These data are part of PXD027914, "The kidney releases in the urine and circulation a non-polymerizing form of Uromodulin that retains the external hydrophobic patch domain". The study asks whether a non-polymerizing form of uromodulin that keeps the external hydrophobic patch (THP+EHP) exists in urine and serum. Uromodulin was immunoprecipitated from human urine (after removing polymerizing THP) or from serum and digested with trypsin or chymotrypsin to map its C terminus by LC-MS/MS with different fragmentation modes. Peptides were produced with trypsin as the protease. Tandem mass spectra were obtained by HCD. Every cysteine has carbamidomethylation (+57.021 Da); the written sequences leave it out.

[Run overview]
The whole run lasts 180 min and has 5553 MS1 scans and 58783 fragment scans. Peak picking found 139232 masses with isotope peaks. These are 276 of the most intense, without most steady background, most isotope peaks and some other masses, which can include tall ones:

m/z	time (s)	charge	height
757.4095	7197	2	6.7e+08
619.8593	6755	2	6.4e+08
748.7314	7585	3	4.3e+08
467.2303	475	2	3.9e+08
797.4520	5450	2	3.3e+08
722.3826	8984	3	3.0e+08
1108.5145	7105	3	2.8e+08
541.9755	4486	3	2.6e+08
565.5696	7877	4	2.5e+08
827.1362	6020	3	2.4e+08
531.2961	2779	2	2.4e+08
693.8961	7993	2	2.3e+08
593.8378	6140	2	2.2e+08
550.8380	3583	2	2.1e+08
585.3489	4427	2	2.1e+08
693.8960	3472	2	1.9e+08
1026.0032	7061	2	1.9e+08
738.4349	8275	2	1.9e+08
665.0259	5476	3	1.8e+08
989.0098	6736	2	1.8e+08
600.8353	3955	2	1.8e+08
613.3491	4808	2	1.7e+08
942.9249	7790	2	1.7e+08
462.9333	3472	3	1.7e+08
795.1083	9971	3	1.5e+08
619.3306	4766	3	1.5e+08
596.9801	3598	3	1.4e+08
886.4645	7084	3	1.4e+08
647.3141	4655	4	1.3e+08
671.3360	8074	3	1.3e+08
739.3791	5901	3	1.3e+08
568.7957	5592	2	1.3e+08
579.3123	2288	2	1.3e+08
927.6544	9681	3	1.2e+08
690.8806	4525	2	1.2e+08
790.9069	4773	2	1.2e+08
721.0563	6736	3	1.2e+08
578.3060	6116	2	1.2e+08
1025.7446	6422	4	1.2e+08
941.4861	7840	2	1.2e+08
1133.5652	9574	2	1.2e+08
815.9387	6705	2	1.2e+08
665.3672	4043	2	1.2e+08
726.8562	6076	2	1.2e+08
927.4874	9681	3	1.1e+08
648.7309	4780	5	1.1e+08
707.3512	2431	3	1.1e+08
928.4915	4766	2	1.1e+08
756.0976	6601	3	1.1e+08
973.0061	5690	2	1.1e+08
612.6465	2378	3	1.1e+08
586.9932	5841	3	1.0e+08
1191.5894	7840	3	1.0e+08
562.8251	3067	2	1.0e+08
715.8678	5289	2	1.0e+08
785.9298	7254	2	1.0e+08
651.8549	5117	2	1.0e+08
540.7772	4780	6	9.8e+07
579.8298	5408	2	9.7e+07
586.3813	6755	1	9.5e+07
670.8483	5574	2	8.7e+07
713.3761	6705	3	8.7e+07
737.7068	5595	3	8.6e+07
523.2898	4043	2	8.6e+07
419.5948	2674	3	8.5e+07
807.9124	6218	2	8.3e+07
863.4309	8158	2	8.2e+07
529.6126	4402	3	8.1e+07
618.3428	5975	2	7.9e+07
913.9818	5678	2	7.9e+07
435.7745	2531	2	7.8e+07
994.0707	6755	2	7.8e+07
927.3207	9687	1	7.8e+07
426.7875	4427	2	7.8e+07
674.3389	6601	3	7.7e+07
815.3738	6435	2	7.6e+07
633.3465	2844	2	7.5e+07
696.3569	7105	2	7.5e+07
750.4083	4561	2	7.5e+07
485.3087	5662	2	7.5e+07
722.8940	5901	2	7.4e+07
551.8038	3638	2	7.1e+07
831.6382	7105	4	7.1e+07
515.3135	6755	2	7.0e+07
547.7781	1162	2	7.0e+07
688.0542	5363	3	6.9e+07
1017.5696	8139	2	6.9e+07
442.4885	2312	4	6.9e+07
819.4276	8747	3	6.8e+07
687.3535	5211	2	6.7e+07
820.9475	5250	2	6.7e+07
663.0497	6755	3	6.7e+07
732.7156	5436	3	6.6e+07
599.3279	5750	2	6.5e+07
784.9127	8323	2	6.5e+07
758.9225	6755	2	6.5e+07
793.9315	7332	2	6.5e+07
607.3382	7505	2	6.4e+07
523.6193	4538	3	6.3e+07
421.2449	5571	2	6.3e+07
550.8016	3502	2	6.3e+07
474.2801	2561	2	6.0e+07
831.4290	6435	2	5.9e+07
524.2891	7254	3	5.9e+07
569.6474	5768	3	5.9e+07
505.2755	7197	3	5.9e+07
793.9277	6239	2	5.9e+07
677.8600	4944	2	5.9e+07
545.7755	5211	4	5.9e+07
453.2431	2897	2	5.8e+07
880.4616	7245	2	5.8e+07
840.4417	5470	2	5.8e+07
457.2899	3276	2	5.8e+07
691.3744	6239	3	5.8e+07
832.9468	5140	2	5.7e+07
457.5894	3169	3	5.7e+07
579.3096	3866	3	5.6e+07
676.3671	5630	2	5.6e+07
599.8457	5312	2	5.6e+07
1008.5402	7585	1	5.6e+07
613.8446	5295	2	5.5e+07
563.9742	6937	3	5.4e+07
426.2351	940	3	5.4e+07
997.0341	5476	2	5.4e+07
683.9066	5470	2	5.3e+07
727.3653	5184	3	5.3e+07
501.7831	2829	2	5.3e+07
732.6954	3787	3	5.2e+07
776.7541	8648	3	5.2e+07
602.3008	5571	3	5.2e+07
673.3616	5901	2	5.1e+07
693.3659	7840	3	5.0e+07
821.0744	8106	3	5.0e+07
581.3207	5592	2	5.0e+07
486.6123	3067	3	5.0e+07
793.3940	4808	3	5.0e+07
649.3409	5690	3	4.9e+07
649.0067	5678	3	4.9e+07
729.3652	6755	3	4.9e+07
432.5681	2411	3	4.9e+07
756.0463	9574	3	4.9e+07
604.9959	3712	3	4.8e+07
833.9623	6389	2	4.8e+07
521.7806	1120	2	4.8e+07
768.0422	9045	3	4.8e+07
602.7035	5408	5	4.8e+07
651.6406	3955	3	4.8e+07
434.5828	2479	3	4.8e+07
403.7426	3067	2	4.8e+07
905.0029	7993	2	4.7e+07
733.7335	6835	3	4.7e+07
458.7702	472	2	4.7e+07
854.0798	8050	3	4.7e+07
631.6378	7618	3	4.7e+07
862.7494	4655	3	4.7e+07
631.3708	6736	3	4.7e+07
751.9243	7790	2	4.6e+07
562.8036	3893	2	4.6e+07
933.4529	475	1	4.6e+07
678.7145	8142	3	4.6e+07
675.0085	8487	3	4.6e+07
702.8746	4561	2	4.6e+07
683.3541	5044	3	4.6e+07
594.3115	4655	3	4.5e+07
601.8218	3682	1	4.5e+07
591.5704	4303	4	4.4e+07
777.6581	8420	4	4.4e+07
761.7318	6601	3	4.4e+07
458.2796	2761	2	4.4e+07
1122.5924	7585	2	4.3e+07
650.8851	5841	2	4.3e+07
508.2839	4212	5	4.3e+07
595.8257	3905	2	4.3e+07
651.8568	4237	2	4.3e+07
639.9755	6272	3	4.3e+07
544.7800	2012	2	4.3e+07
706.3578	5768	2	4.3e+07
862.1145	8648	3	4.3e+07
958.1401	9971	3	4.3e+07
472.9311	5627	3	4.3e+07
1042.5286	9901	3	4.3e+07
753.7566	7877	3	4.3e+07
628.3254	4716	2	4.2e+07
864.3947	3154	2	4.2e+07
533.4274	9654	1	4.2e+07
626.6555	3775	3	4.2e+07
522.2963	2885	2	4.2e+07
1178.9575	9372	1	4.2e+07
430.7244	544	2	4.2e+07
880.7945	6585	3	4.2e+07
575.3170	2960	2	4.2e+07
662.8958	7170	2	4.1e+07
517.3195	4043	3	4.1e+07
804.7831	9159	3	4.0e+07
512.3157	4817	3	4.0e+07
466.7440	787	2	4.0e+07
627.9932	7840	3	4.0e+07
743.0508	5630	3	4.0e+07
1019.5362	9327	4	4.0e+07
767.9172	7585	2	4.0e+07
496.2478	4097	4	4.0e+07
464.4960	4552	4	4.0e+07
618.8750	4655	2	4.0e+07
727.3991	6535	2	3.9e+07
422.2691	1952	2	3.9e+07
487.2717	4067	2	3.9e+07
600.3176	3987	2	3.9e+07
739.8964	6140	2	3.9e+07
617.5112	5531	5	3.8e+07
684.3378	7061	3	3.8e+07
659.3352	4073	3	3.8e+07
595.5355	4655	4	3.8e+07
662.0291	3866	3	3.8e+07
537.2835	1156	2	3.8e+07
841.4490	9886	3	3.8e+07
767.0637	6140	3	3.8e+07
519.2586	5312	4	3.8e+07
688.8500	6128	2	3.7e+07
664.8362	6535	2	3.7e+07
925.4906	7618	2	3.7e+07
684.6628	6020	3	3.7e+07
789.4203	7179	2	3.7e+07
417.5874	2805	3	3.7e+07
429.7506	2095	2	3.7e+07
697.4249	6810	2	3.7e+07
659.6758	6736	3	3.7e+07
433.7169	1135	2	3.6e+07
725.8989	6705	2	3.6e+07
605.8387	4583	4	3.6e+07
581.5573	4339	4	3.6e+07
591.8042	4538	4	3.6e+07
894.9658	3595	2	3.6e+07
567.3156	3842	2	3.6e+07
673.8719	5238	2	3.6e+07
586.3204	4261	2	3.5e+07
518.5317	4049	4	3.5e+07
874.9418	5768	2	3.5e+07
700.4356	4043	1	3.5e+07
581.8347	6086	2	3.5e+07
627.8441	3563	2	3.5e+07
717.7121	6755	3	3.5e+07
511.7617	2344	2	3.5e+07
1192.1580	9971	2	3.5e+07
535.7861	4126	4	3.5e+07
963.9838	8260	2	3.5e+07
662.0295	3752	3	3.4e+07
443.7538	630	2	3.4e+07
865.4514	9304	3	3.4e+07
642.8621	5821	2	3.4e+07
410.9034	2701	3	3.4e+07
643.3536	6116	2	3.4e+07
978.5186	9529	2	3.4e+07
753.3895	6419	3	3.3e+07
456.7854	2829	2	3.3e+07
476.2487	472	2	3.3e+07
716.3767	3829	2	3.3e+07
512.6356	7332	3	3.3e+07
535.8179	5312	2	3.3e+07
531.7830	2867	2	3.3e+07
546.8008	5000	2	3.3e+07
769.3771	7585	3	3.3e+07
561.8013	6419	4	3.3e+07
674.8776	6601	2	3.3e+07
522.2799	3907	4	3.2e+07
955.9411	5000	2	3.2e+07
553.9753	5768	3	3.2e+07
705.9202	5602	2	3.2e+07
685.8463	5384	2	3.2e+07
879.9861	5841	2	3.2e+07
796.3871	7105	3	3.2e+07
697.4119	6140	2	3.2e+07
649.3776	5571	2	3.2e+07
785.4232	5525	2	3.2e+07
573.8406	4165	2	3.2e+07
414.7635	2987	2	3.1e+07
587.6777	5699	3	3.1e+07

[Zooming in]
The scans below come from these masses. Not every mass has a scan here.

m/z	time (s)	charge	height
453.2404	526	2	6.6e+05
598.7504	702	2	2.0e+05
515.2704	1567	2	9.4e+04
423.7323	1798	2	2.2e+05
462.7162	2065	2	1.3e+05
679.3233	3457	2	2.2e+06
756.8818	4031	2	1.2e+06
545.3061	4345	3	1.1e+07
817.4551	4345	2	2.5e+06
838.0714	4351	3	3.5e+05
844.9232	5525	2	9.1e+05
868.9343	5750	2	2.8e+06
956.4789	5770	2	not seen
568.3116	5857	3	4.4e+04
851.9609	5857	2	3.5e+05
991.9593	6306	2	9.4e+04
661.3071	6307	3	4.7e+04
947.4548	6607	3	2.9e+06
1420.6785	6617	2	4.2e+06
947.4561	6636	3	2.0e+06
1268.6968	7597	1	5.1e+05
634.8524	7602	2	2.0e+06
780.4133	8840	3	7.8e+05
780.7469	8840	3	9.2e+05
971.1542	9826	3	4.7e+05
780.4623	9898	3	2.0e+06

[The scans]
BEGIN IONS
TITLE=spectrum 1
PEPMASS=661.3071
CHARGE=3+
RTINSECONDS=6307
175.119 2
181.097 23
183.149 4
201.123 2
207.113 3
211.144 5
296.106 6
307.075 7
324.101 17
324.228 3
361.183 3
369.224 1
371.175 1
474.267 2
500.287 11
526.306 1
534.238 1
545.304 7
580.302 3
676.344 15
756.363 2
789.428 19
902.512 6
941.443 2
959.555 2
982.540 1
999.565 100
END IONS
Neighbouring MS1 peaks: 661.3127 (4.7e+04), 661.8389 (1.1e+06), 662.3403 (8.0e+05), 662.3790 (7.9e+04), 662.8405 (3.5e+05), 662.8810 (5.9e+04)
Peptide: DLGM(ox)GAFYAVGQGSDQPPR
Certainty: possible
Lower-ranked matches: DLGMGSFYAVGQGSDQPPR (unlikely)
Matched peaks (best match):
  941.44 y9
  756.36 y7
  201.12 a2
  175.12 y1
  369.22 y3

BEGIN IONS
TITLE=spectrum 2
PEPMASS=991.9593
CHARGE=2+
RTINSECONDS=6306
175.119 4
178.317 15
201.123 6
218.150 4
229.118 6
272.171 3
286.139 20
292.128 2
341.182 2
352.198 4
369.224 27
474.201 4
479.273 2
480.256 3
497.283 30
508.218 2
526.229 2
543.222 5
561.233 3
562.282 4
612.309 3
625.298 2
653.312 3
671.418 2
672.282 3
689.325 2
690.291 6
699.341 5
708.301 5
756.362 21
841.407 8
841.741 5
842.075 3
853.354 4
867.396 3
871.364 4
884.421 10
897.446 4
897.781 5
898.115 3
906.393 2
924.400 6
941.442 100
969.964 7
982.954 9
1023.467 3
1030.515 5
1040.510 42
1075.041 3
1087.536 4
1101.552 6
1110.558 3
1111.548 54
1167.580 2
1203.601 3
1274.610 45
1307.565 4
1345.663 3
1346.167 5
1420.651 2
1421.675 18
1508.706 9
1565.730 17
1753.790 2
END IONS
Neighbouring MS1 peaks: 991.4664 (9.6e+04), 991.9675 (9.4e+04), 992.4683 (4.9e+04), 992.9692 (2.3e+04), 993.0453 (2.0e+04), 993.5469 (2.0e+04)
Peptide: DLGMGSFYAVGQGSDQPPR with an M+1 precursor
Certainty: confident
Matched peaks:
  941.44 y9
  1111.55 y11
  1274.61 y12
  1040.51 y10
  497.28 y4
  369.22 y3
  756.36 y7
  286.14 b3
  1421.68 y13
  1565.73 y15
  884.42 y8
  1508.71 y14
  690.29 b7-H2O
  229.12 b2
  201.12 a2
  708.30 b7
  543.22 b6-H2O
  699.34 y6
  175.12 y1
  853.35 b8-H2O
  871.36 b8
  352.20 y3-NH3
  474.20 b5
  1023.47 b10-H2O
  561.23 b6
  272.17 y2
  867.40 y8-NH3
  612.31 y5
  480.26 y4-NH3
  479.27 y4-H2O
  1753.79 y17
  292.13 GSF internal

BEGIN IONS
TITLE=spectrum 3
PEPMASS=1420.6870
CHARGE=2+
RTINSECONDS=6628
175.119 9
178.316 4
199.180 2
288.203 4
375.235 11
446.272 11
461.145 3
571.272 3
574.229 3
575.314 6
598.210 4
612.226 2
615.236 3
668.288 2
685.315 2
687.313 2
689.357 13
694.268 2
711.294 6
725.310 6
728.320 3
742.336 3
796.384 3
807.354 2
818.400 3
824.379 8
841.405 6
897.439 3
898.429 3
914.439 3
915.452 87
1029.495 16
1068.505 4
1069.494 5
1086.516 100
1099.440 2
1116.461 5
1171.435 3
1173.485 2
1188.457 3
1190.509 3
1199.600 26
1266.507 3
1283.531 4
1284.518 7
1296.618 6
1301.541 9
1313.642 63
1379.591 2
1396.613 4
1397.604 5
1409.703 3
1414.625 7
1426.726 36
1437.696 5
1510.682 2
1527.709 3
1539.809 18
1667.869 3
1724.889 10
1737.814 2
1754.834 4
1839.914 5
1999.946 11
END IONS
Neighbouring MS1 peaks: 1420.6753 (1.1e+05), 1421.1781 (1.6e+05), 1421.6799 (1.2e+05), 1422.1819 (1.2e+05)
Peptide: IIDNDNGVCDGQIINIGNPENEASIR
Certainty: probable
Matched peaks:
  1086.52 y10
  915.45 y8
  1313.64 y12
  1426.73 y13
  1199.60 y11
  1539.81 y14
  1029.50 y9
  689.36 y6
  1999.95 y18
  446.27 y4
  375.24 y3
  1724.89 y16
  1301.54 b12
  175.12 y1
  824.38 b8-NH3
  1414.63 b13
  1284.52 b12-NH3
  575.31 y5
  841.41 b8
  1296.62 y12-NH3
  725.31 b7-NH3
  1397.60 b13-NH3
  1839.91 y17
  1116.46 b10
  1069.49 y10-NH3
  1396.61 b13-H2O
  288.20 y2
  1283.53 b12-H2O
  1754.83 b16
  1068.51 y10-H2O
  1409.70 y13-NH3
  898.43 y8-NH3
  742.34 b7
  461.15 CDGQ internal
  897.44 y8-H2O
  1527.71 b14
  571.27 b5
  1667.87 y15
  818.40 y7
  685.32 b6
  1510.68 b14-NH3
  199.18 a2
  668.29 b6-NH3
  1737.81 b16-NH3
  1099.44 b10-NH3
  1173.49 b11

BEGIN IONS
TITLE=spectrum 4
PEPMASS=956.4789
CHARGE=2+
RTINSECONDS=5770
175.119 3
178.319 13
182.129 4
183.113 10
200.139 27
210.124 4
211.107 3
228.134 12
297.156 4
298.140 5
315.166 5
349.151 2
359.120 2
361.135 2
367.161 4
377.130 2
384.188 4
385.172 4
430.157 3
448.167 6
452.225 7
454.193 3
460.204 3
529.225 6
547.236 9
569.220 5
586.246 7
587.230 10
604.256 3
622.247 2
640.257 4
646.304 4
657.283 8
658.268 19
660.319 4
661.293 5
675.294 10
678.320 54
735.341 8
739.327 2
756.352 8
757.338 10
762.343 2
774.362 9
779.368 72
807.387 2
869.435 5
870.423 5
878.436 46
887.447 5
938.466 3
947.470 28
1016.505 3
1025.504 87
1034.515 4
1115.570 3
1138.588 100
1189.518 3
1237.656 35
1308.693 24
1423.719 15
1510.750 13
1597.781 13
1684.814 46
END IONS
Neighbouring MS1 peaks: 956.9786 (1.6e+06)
Peptide: QVSSSDAVLFVTPEYNR
Certainty: confident
Matched peaks:
  1138.59 y9
  1025.50 y8
  779.37 y6
  678.32 y5
  878.44 y7
  1684.81 y15
  1237.66 y10
  947.47 parent-H2O++
  200.14 a2
  1308.69 y11
  658.27 b7-NH3
  1423.72 y12
  1510.75 y13
  1597.78 y14
  228.13 b2
  757.34 b8-NH3
  675.29 b7
  587.23 b6-NH3
  774.36 b8
  657.28 b7-H2O
  756.35 b8-H2O
  586.25 b6-H2O
  452.23 y3
  298.14 b3-NH3
  661.29 y5-NH3
  870.42 b9-NH3
  887.45 b9
  869.44 b9-H2O
  315.17 b3
  385.17 b4-NH3
  297.16 b3-H2O
  210.12 b2-H2O
  1034.52 b10
  384.19 b4-H2O
  211.11 b2-NH3
  604.26 b6
  1016.51 b10-H2O
  175.12 y1
  1115.57 b11-H2O
  361.14 SSDA internal
  377.13 SSSD internal
  762.34 y6-NH3

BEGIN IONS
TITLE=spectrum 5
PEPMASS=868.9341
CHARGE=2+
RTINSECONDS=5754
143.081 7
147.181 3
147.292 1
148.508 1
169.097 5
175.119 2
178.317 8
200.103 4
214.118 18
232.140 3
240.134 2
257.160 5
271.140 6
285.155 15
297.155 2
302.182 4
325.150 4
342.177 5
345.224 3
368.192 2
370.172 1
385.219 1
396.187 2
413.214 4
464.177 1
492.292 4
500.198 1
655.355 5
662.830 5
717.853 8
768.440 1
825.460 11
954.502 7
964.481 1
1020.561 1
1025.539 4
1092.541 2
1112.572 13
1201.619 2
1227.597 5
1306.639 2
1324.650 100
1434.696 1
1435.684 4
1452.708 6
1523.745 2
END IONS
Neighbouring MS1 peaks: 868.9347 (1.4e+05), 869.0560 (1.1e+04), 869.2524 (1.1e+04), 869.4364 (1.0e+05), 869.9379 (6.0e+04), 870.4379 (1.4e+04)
Peptide: AAAAQPDSAEGLYFLGR
Certainty: confident
Matched peaks:
  1324.65 y12
  214.12 b3
  285.16 b4
  1112.57 y10
  825.46 y7
  717.85 y13-H2O++
  143.08 b2
  954.50 y8
  271.14 AAQ internal
  1452.71 y13
  662.83 y12++
  342.18 AAAQ internal
  655.36 y5
  1227.60 y11
  257.16 a4
  1435.68 y13-NH3
  413.21 b5
  200.10 AQ internal
  492.29 y4
  1025.54 y9
  232.14 y2
  345.22 y3
  368.19 AAQP internal
  297.16 AQP internal
  1306.64 y12-H2O
  1523.75 y14
  175.12 y1
  396.19 b5-NH3
  500.20 PDSAE internal
  385.22 a5
  1434.70 y13-H2O
  768.44 y6

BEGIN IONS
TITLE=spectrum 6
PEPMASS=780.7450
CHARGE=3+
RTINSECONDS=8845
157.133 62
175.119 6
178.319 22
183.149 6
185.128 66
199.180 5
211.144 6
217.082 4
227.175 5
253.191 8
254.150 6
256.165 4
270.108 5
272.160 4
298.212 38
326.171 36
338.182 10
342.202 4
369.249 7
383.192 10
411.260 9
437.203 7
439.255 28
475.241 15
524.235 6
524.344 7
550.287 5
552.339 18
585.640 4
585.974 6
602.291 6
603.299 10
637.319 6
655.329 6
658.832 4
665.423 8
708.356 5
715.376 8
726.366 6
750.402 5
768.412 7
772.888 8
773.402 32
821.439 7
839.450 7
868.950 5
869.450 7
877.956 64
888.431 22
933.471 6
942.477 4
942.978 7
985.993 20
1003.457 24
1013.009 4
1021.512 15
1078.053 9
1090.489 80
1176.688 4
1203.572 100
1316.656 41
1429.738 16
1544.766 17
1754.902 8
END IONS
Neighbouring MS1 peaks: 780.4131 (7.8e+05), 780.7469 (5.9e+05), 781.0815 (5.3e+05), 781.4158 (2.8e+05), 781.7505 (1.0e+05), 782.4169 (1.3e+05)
Peptide: ALLASEPLDLILSDDGLQHYR with an M+1 precursor
Certainty: confident
Matched peaks:
  1203.57 y10
  1090.49 y9
  185.13 b2
  877.96 y15++
  157.13 a2
  1316.66 y11
  298.21 b3
  326.17 PLD internal
  773.40 y6
  439.26 PLDL internal
  1003.46 y8
  888.43 y7
  985.99 y17++
  552.34 PLDLI internal
  1544.77 y13
  1429.74 y12
  1021.51 y18++
  475.24 y3
  338.18 y2
  603.30 y4
  1078.05 y19++
  665.42 PLDLIL internal
  772.89 y13++
  1754.90 y15
  715.38 y12++
  942.98 y16++ 13C
  369.25 b4
  869.45 y15-NH3++
  175.12 y1
  933.47 y16-H2O++
  602.29 y10++
  211.14 PL internal
  254.15 LAS-H2O internal
  183.15 PL-CO internal
  868.95 y15-H2O++
  199.18 LL-CO internal
  227.18 LL internal
  272.16 LAS internal
  658.83 y11++
  342.20 LDL internal
  217.08 SE internal
  942.48 y16++

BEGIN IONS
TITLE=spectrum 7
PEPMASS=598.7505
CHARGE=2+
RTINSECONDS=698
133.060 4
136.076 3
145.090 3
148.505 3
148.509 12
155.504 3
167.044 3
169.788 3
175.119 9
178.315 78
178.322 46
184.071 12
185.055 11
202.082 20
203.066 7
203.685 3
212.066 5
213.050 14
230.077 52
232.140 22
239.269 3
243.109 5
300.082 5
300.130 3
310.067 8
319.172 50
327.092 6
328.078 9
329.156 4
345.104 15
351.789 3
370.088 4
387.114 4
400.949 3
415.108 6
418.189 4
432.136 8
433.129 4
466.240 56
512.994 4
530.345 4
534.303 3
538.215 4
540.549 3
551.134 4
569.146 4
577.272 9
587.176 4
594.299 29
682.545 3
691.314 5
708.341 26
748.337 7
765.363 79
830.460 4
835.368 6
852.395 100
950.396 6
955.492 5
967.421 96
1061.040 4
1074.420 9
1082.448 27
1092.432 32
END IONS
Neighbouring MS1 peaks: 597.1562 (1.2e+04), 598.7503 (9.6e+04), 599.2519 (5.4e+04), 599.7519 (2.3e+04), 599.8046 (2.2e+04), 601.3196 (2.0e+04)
Peptide: NDDSGNQFSGR
Certainty: confident
Matched peaks:
  852.40 y8
  967.42 y9
  765.36 y7
  466.24 y4
  230.08 b2
  319.17 y3
  594.30 y5
  1082.45 y10
  708.34 y6
  232.14 y2
  202.08 a2
  345.10 b3
  213.05 b2-NH3
  185.06 DS-H2O internal
  175.12 y1
  328.08 b3-NH3
  577.27 y5-NH3
  432.14 b4
  203.07 DS internal
  748.34 y7-NH3
  327.09 b3-H2O
  835.37 y8-NH3
  415.11 b4-NH3
  950.40 y9-NH3
  243.11 NQ internal
  212.07 b2-H2O
  691.31 y6-NH3
  418.19 y8-NH3++
  300.13 GNQ internal

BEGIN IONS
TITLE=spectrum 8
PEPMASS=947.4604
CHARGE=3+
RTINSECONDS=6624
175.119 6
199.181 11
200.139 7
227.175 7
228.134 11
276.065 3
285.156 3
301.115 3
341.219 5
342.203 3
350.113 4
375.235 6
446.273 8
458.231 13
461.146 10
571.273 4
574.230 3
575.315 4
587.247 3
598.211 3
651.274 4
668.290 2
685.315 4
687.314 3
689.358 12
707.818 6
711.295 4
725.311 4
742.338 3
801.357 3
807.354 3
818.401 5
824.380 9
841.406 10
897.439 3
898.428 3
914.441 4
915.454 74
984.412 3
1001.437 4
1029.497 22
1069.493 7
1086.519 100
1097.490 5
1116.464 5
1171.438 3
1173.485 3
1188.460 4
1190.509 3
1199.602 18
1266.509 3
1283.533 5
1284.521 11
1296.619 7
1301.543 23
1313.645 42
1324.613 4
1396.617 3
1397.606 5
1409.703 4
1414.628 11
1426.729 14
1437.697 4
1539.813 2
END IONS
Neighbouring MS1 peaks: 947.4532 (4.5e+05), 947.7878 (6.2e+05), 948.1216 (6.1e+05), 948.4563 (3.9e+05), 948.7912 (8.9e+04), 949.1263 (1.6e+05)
Same neutral mass as scan 3, in a different charge state and at about the same time. The peaks in common include that scan's y7, y8, y9, y10, y11, y12, y13 and y14.
Peptide: IIDNDNGVCDGQIINIGNPENEASIR
Certainty: probable
Matched peaks:
  1086.52 y10
  915.45 y8
  1313.65 y12
  1301.54 b12
  1029.50 y9
  1199.60 y11
  1426.73 y13
  458.23 y8++
  689.36 y6
  199.18 a2
  228.13 IN internal
  1284.52 b12-NH3
  1414.63 b13
  841.41 b8
  461.15 CDGQ internal
  824.38 b8-NH3
  446.27 y4
  1069.49 y10-NH3
  1296.62 y12-NH3
  200.14 IN-CO internal
  227.18 b2
  375.24 y3
  175.12 y1
  1397.61 b13-NH3
  818.40 y7
  1283.53 b12-H2O
  1116.46 b10
  341.22 IIN internal
  571.27 b5
  685.32 b6
  725.31 b7-NH3
  1001.44 b9
  575.32 y5
  1409.70 y13-NH3
  301.12 DGQ internal
  285.16 NIG internal
  898.43 y8-NH3
  276.07 CD internal
  1396.62 b13-H2O
  1173.49 b11
  342.20 b3
  742.34 b7
  897.44 y8-H2O
  984.41 b9-NH3
  1539.81 y14
  668.29 b6-NH3

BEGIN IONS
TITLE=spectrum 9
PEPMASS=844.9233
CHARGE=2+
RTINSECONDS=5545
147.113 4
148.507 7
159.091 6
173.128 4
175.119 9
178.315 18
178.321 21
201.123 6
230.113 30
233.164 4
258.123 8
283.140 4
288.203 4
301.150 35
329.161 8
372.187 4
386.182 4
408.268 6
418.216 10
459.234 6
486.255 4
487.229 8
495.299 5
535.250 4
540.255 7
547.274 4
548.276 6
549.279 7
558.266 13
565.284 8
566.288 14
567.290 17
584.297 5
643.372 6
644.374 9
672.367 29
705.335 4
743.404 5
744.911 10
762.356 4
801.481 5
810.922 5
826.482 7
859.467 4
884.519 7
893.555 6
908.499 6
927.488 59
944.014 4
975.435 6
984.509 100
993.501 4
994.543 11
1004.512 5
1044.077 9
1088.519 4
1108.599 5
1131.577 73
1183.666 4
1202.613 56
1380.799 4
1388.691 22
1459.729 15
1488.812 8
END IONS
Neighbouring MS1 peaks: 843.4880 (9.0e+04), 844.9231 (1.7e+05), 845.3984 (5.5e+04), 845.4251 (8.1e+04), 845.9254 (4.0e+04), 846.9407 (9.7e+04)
Peptide: TQAWAFGPSAPGTELR
Certainty: confident
Matched peaks:
  984.51 y10
  1131.58 y11
  927.49 y9
  1202.61 y12
  301.15 b3
  230.11 b2
  672.37 y6
  1388.69 y13
  1459.73 y14
  566.29 y11++
  558.27 b5
  175.12 y1
  258.12 AW internal
  487.23 b4
  329.16 AWA internal
  540.26 b5-H2O
  459.23 a4
  159.09 immonium W
  743.40 y7
  283.14 b3-H2O
  705.34 b6
  288.20 y2
  762.36 b7
  386.18 QAW internal

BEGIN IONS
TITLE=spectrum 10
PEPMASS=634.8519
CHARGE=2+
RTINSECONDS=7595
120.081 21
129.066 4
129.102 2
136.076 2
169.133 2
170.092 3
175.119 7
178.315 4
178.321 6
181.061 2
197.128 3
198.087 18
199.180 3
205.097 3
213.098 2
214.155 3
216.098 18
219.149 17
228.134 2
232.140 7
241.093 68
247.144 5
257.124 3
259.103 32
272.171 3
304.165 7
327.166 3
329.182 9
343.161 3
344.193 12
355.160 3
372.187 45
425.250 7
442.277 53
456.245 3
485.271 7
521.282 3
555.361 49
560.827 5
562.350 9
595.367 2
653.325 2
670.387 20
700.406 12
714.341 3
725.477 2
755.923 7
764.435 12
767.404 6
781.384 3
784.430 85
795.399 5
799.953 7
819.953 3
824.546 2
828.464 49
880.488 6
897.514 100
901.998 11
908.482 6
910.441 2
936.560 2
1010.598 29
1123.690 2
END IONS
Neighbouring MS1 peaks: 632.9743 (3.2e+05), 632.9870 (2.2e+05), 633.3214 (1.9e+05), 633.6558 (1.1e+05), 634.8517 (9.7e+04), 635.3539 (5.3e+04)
Peptide: (carb)-SQIINDLPLGR
Certainty: probable
Matched peaks:
  897.51 y8
  784.43 y7
  241.09 b2-H2O
  442.28 y4
  555.36 y5
  372.19 b3
  259.10 b2
  1010.60 y9
  670.39 y6
  344.19 a3
  232.14 y2
  425.25 y4-NH3
  485.27 b4
  175.12 y1
  767.40 y7-NH3
  880.49 y8-NH3
  560.83 y10-H2O++
  343.16 IND internal
  456.25 IIND internal
  355.16 b3-NH3
  714.34 b6
  228.13 IN internal

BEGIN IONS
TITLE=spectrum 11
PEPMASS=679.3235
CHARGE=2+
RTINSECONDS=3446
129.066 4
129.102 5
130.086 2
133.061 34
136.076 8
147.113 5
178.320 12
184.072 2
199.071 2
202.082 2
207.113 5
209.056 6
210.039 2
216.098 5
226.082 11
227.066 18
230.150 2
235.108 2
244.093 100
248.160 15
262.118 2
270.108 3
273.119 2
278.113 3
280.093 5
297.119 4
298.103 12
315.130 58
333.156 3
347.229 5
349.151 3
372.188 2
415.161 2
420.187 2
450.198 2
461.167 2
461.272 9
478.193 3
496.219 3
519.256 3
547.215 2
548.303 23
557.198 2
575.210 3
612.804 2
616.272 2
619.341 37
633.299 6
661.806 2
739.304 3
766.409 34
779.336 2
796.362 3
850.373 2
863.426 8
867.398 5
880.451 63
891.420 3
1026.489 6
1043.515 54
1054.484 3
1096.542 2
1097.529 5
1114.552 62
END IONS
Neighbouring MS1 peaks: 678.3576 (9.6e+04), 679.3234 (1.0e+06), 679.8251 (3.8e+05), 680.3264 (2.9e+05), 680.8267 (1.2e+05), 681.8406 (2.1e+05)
Peptide: DQAYNFASNVTK
Certainty: confident
Matched peaks:
  244.09 b2
  880.45 y8
  1114.55 y10
  315.13 b3
  1043.52 y9
  619.34 y6
  766.41 y7
  548.30 y5
  227.07 b2-NH3
  248.16 y2
  298.10 b3-NH3
  226.08 b2-H2O
  461.27 y4
  863.43 y8-NH3
  136.08 immonium Y
  1026.49 y9-NH3
  216.10 a2
  207.11 AY-CO internal
  1097.53 y10-NH3
  347.23 y3
  129.10 y1-H2O
  147.11 y1
  297.12 b3-H2O
  575.21 b5-NH3
  349.15 AYN internal
  278.11 YN internal
  496.22 AYNF internal
  739.30 b6
  478.19 b4
  333.16 NFA internal
  262.12 NF internal
  230.15 y2-H2O
  420.19 NFAS internal
  235.11 AY internal
  184.07 SN-H2O internal
  1096.54 y10-H2O
  372.19 ASNV internal
  202.08 SN internal
  273.12 ASN internal
  450.20 a4
  130.09 y1-NH3
  612.80 y11-H2O++
  461.17 b4-NH3

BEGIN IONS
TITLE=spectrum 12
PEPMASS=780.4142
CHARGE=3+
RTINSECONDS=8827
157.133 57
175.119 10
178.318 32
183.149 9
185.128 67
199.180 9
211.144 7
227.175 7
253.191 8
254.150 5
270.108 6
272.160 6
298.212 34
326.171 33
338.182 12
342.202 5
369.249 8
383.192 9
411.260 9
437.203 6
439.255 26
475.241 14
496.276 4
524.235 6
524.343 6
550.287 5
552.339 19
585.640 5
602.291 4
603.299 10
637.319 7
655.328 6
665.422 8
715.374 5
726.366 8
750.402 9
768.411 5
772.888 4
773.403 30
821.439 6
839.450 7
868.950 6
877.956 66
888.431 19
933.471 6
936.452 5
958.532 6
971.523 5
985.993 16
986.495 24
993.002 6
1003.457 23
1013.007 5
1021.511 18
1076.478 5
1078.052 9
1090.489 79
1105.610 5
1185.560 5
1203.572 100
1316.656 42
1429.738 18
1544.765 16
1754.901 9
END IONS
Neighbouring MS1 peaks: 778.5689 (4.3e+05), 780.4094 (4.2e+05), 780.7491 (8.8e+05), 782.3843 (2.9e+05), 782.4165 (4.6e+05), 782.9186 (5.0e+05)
Peptide: ALLASEPLDLILSDDGLQHYR
Certainty: confident
Matched peaks:
  1203.57 y10
  1090.49 y9
  185.13 b2
  877.96 y15++
  157.13 a2
  1316.66 y11
  298.21 b3
  326.17 PLD internal
  773.40 y6
  439.26 PLDL internal
  986.50 y17++ 13C
  1003.46 y8
  888.43 y7
  552.34 PLDLI internal
  1021.51 y18++
  1429.74 y12
  985.99 y17++
  1544.77 y13
  475.24 y3
  338.18 y2
  603.30 y4
  175.12 y1
  1754.90 y15
  199.18 LL-CO internal
  1078.05 y19++
  183.15 PL-CO internal
  665.42 PLDLIL internal
  369.25 b4
  227.18 LL internal
  211.14 PL internal
  272.16 LAS internal
  933.47 y16-H2O++
  868.95 y15-H2O++
  1013.01 y18-NH3++
  715.37 y12++
  254.15 LAS-H2O internal
  342.20 LDL internal
  1185.56 y10-H2O
  602.29 y10++
  772.89 y13++

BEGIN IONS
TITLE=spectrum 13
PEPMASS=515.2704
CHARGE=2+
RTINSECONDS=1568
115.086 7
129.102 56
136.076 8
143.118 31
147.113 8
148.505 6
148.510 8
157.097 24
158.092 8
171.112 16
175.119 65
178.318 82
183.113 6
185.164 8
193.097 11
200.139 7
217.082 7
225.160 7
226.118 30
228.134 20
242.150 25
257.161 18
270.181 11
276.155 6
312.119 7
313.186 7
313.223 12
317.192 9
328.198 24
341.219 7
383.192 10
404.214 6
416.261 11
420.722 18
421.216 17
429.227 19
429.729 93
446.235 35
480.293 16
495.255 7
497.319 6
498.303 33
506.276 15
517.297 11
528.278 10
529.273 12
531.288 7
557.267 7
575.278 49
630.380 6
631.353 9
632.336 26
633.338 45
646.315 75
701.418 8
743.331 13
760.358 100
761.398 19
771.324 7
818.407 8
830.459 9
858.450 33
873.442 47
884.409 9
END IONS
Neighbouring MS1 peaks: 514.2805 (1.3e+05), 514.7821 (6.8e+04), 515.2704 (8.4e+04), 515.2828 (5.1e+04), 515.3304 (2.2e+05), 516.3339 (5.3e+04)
Peptide: GVLNAEEAAR
Certainty: confident
Matched peaks:
  760.36 y7
  646.32 y6
  175.12 y1
  129.10 a2
  575.28 y5
  873.44 y8
  446.24 y4
  157.10 b2
  743.33 y7-NH3
  270.18 b3
  317.19 y3
  158.09 y1-NH3
  557.27 y5-H2O
Likely co-fragmented peptide: QAEALLQEK (2+), giving y1 147.11, y2 276.16, y3 404.21, y4 517.30, y5 630.38, y6 701.42, y7 830.46

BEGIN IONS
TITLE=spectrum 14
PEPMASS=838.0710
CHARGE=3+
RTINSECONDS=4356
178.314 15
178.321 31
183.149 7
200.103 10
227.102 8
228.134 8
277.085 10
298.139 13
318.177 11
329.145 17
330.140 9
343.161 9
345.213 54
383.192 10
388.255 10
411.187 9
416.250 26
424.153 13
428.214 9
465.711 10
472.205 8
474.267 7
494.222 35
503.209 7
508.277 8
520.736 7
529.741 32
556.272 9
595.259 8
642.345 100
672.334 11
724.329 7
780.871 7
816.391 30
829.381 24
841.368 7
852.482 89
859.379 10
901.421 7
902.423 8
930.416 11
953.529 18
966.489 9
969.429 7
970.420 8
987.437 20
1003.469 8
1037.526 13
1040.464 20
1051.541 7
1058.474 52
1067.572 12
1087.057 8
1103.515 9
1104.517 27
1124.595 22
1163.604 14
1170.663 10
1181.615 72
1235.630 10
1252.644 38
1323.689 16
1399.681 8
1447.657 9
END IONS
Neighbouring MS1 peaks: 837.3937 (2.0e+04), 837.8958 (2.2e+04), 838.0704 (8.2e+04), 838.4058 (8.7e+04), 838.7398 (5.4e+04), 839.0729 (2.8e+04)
Peptide: QAEVQSSEAGAMAAGGNTPLPEAPTK
Certainty: confident
Matched peaks:
  642.35 y6
  852.48 y8
  1181.62 y12
  345.21 y3
  1058.47 b11
  1252.64 y13
  416.25 y4
  1124.60 y11
  1040.46 b11-H2O
  987.44 b10
  953.53 y9
  329.15 b3
  1323.69 y14
  1163.60 y12-H2O
  298.14 PEA internal
  1067.57 y10
  930.42 b9
  1235.63 y13-NH3
  200.10 b2
  859.38 b8
  556.27 b5
  330.14 GGNT internal
  411.19 b4-NH3
  428.21 b4
  227.10 PE internal
  228.13 VQ internal
  508.28 PLPEA internal
  902.42 a9
  841.37 b8-H2O
  969.43 b10-H2O

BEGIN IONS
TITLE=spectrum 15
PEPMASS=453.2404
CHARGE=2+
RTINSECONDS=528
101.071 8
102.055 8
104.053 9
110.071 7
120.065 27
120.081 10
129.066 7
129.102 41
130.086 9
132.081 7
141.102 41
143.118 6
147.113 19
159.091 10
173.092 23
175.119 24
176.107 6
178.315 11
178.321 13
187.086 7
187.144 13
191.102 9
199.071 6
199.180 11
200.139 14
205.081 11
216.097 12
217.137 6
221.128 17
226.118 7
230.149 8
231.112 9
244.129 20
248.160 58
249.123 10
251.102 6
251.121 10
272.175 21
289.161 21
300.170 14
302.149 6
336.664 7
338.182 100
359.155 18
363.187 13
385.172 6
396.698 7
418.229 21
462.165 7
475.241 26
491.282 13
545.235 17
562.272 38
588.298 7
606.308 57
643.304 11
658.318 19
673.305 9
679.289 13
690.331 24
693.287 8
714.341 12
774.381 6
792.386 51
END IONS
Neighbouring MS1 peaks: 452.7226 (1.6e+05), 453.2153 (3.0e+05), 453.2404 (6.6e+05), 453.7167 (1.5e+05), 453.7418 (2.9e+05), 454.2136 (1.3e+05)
Peptide: LWDKDTK
Certainty: confident
Matched peaks:
  248.16 y2
  606.31 y5
  792.39 y6
  129.10 y1-H2O
  272.18 a2
  658.32 b5
  147.11 y1
  359.16 DKD internal
  545.24 WDKD internal
  300.17 b2
  491.28 y4
  363.19 y3
  159.09 immonium W
  130.09 y1-NH3
  230.15 y2-H2O
  396.70 y6++
  588.30 y5-H2O
  774.38 y6-H2O

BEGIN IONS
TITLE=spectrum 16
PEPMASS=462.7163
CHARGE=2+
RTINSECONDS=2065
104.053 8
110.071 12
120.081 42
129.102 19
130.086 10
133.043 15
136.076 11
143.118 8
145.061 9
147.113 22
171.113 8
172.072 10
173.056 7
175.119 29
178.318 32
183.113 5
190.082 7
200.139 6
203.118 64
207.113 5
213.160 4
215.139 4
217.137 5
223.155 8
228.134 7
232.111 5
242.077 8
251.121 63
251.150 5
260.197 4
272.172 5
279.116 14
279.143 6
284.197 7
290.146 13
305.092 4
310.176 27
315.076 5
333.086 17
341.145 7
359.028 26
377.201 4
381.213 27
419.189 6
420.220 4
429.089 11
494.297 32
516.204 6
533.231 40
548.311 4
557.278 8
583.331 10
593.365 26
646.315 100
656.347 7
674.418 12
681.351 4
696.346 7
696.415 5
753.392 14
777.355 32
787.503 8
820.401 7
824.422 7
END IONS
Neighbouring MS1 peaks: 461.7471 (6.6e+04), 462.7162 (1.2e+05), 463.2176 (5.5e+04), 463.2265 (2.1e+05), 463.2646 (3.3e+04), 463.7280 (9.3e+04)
Peptide: FMINEDR
Certainty: confident
Matched peaks:
  646.32 y5
  251.12 a2
  120.08 immonium F
  533.23 y4
  777.36 y6
  175.12 y1
  279.12 b2
  290.15 y2
  104.05 immonium M
  516.20 y4-NH3
  419.19 y3
Likely co-fragmented peptide: DGCVIAYK (2+), giving y1 147.11, b2 173.06, y2 310.18, b3 333.09, y3 381.21, y4 494.30, y5 593.37, y6 753.39

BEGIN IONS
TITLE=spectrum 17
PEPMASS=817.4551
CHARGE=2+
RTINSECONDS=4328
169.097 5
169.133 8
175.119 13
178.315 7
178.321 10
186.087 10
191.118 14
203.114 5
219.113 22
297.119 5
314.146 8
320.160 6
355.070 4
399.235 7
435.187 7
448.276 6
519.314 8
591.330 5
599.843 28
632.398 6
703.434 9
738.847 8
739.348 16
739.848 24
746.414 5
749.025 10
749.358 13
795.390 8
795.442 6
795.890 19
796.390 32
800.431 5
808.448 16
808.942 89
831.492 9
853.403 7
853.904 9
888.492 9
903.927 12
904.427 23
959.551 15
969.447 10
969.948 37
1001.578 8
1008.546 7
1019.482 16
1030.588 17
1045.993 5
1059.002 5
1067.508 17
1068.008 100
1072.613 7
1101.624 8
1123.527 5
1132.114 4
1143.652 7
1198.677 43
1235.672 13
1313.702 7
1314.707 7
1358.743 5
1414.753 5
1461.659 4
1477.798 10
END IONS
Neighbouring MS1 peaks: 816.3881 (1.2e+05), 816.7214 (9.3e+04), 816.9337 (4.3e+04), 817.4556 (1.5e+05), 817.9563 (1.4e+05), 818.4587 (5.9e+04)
Peptide: RLENLYVLAASQTR
Certainty: confident
Matched peaks:
  808.94 parent-NH3++
  808.45 parent-H2O++
  175.12 y1
  1235.67 y11
  1477.80 y13
  888.49 b7
  1001.58 b8
  1143.65 b10
  399.24 b3
  1008.55 y9
  1072.61 b9
  1358.74 b12
  746.41 y7

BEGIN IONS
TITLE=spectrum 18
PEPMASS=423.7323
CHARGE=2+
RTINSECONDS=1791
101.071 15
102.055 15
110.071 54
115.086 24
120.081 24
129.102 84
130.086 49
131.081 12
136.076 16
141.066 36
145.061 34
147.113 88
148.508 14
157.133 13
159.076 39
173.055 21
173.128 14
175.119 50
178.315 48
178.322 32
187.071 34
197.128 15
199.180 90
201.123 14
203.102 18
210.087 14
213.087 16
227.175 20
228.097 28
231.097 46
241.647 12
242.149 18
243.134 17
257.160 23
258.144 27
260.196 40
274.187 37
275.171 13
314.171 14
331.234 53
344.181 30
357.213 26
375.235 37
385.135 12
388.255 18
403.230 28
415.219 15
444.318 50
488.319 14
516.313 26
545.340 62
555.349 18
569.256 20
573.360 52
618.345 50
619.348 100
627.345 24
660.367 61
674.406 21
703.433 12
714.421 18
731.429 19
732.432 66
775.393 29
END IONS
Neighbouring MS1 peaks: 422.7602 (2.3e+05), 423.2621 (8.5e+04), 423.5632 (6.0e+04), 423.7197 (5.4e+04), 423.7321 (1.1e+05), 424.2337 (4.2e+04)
Peptide: DGTEIAIK
Certainty: confident
Matched peaks:
  147.11 y1
  129.10 y1-H2O
  331.23 y3
  573.36 y5
  444.32 y4
  130.09 y1-NH3
  260.20 y2
  145.06 a2
  344.18 TEI internal
  357.21 y7-H2O++
  173.06 b2
  674.41 y6
  569.26 b6-H2O
  731.43 y7
  555.35 y5-H2O
  415.22 parent-NH3++
  102.06 immonium E
  314.17 EIA internal
  385.14 b4-H2O

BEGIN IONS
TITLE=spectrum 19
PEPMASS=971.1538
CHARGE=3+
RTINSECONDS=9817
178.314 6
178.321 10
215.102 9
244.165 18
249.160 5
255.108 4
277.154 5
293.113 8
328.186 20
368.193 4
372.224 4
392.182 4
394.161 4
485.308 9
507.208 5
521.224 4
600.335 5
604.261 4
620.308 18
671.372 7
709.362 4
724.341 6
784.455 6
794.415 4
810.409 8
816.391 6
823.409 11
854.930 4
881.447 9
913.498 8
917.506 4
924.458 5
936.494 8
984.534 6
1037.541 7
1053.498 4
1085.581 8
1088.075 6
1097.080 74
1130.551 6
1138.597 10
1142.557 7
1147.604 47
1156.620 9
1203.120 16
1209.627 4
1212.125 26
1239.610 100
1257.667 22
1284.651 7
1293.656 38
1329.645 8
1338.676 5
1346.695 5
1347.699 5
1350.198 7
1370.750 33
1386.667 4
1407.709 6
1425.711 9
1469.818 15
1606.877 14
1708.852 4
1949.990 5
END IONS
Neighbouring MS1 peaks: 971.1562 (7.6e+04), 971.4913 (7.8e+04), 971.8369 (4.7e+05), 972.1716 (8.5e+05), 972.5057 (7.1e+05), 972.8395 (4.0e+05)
Peptide: not identified
Seems to contain ions of: VDIYETPFDNLHVITATAELADLQPK (3+), giving b2 215.10, y2 244.17, b3 328.19, y3 372.22, y4 485.31, y5 600.34, y6 671.37, y7 784.46, y8 913.50, y9 984.53, y10 1085.58, y11 1156.62, y12 1257.67, y13 1370.75, y14 1469.82, y15 1606.88

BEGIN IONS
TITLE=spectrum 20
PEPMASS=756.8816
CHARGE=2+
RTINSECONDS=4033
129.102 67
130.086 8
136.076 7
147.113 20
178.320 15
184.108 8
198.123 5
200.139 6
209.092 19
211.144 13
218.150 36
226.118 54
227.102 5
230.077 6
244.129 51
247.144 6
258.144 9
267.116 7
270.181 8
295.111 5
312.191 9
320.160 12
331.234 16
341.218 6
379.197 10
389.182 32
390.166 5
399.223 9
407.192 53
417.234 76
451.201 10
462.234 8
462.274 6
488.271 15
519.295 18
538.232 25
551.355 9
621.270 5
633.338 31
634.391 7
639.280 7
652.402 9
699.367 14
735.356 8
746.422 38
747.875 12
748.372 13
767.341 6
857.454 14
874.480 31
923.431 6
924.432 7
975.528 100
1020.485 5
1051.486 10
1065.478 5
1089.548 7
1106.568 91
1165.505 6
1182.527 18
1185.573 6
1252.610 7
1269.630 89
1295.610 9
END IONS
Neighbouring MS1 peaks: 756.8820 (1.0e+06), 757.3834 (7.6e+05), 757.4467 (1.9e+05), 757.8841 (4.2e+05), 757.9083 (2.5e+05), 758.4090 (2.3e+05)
Peptide: DKYMTQLNGMIAK
Certainty: confident
Matched peaks:
  975.53 y9
  1106.57 y10
  1269.63 y11
  129.10 y1-H2O
  226.12 b2-H2O
  407.19 b3
  244.13 b2
  746.42 y7
  218.15 y2
  389.18 b3-H2O
  633.34 y6
  874.48 y8
  538.23 b4
  147.11 y1
  1182.53 b10
  519.30 y5
  331.23 y3
  488.27 y9++
  699.37 y12++
  857.45 y8-NH3
  748.37 parent-NH3++
  747.88 parent-H2O++
  379.20 a3
  1051.49 b9
  1295.61 b11
  130.09 y1-NH3
  1252.61 y11-NH3
  267.12 YM-CO internal
  136.08 immonium Y
  1089.55 y10-NH3
  639.28 b5
  1165.51 b10-NH3
  200.14 y2-H2O
  462.27 y4
  767.34 b6
  227.10 b2-NH3
  390.17 b3-NH3
  295.11 YM internal
  621.27 b5-H2O

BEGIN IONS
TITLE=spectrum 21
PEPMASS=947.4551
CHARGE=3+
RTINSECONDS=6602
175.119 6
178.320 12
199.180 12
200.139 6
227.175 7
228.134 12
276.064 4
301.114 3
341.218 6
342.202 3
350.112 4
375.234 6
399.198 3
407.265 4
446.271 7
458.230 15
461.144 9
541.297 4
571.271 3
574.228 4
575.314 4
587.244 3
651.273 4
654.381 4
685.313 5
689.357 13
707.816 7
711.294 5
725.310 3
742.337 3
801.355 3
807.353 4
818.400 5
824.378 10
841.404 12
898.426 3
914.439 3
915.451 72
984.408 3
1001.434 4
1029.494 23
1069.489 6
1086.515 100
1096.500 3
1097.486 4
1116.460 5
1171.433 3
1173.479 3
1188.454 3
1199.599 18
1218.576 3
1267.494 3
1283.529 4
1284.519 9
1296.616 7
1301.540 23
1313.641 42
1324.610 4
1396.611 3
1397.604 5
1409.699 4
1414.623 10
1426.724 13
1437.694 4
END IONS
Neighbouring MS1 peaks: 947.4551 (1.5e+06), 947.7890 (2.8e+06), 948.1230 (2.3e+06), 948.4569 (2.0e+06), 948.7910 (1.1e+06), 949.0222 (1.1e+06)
Same precursor as scan 8 and at about the same time. Recurring here: that scan's y7, y8, y8++, y9, y10, y11, y12 and y13.
Peptide: IIDNDNGVCDGQIINIGNPENEASIR
Certainty: confident
Matched peaks:
  1086.52 y10
  915.45 y8
  1313.64 y12
  1029.49 y9
  1301.54 b12
  1199.60 y11
  458.23 y8++
  1426.72 y13
  689.36 y6
  228.13 IN internal
  199.18 a2
  841.40 b8
  1414.62 b13
  824.38 b8-NH3
  461.14 CDGQ internal
  1284.52 b12-NH3
  446.27 y4
  1296.62 y12-NH3
  227.18 b2
  175.12 y1
  375.23 y3
  200.14 IN-CO internal
  341.22 IIN internal
  1069.49 y10-NH3
  1116.46 b10
  818.40 y7
  685.31 b6
  1397.60 b13-NH3
  1283.53 b12-H2O
  1409.70 y13-NH3
  1001.43 b9
  276.06 CD internal
  575.31 y5
  301.11 DGQ internal
  1173.48 b11
  571.27 b5
  725.31 b7-NH3
  984.41 b9-NH3
  1396.61 b13-H2O
  742.34 b7
  342.20 b3
  898.43 y8-NH3
  399.20 NIGN internal

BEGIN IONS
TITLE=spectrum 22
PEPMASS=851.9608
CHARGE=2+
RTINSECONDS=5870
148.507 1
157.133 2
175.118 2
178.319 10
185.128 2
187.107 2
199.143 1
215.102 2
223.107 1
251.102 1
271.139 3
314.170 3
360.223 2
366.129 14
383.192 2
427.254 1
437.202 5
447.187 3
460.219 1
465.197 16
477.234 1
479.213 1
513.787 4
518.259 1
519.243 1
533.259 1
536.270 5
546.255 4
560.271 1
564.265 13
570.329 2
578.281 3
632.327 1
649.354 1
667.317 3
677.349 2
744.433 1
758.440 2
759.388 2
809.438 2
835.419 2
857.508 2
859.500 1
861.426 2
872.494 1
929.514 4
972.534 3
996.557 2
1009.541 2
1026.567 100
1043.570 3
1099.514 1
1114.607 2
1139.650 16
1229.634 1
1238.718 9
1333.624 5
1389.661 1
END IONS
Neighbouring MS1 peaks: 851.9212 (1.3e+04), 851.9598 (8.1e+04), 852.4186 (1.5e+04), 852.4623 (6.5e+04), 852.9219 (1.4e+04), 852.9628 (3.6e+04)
Peptide: SYDVVIPGGATLQQVR
Certainty: confident
Matched peaks:
  1026.57 y10
  465.20 b4
  1139.65 y11
  366.13 b3
  564.27 b5
  1238.72 y12
  437.20 a4
  536.27 a5
  546.26 b5-H2O
  513.79 y10++
  929.51 y9
  314.17 DVV internal
  447.19 b4-H2O
  677.35 b6
  1009.54 y10-NH3
  175.12 y1
  187.11 DV-CO internal
  570.33 y11++
  215.10 DV internal
  251.10 b2
  872.49 y8
  199.14 VV internal
  223.11 a2
  649.35 a6
  744.43 y6
  427.25 DVVI internal
  477.23 YDVV internal

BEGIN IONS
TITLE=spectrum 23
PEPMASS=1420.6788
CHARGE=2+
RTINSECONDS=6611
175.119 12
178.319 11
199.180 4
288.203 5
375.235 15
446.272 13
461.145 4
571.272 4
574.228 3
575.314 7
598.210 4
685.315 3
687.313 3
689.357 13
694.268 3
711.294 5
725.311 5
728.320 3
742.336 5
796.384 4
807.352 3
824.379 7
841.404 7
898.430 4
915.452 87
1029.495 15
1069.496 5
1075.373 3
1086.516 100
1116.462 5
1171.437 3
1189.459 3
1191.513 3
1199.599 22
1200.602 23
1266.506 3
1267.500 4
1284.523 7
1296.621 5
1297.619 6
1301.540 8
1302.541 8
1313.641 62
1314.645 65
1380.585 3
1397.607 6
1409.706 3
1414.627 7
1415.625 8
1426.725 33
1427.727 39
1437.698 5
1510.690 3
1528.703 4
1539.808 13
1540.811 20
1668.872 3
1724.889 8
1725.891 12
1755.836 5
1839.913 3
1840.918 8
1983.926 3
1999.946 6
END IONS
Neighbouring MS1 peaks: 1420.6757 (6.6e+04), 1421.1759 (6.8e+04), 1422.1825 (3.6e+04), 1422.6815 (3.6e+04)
The same neutral mass as scan 21, at another charge and at about the same time. The peaks in common include that scan's y5, y6, y8, y9, y10, y11, y12 and y13.
Peptide: IIDNDNGVCDGQIINIGNPENEASIR
Certainty: confident
Matched peaks:
  1086.52 y10
  915.45 y8
  1314.65 y12 13C
  1313.64 y12
  1427.73 y13 13C
  1426.73 y13
  1200.60 y11 13C
  1199.60 y11
  1540.81 y14 13C
  1029.50 y9
  375.24 y3
  689.36 y6
  1539.81 y14
  446.27 y4
  1725.89 y16 13C
  175.12 y1
  1415.63 b13 13C
  1724.89 y16
  1302.54 b12 13C
  1301.54 b12
  575.31 y5
  824.38 b8-NH3
  1284.52 b12-NH3
  841.40 b8
  1414.63 b13
  1397.61 b13-NH3
  1999.95 y18
  1297.62 y12-NH3 13C
  1296.62 y12-NH3
  725.31 b7-NH3
  288.20 y2
  742.34 b7
  1069.50 y10-NH3
  1116.46 b10
  461.15 CDGQ internal
  898.43 y8-NH3
  199.18 a2
  571.27 b5
  1510.69 b14-NH3
  685.32 b6
  1409.71 y13-NH3
  1839.91 y17

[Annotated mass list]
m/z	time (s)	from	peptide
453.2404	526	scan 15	LWDKDTK
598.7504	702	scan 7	NDDSGNQFSGR
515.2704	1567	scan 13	GVLNAEEAAR
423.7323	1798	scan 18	DGTEIAIK
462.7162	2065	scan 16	FMINEDR
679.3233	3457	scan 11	DQAYNFASNVTK
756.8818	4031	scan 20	DKYMTQLNGMIAK
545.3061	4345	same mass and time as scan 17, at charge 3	RLENLYVLAASQTR
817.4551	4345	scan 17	RLENLYVLAASQTR
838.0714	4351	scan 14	QAEVQSSEAGAMAAGGNTPLPEAPTK
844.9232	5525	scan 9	TQAWAFGPSAPGTELR
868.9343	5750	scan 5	AAAAQPDSAEGLYFLGR
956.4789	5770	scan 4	QVSSSDAVLFVTPEYNR
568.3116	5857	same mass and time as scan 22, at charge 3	SYDVVIPGGATLQQVR
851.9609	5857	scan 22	SYDVVIPGGATLQQVR
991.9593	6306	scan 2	DLGMGSFYAVGQGSDQPPR with an M+1 precursor
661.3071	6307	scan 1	DLGM(ox)GAFYAVGQGSDQPPR (only a guess)
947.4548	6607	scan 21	IIDNDNGVCDGQIINIGNPENEASIR
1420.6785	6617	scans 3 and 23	IIDNDNGVCDGQIINIGNPENEASIR
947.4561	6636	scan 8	IIDNDNGVCDGQIINIGNPENEASIR
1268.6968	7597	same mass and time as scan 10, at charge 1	(carb)-SQIINDLPLGR
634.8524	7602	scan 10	(carb)-SQIINDLPLGR
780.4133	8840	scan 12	ALLASEPLDLILSDDGLQHYR
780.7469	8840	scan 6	ALLASEPLDLILSDDGLQHYR with an M+1 precursor
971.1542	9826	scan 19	unknown
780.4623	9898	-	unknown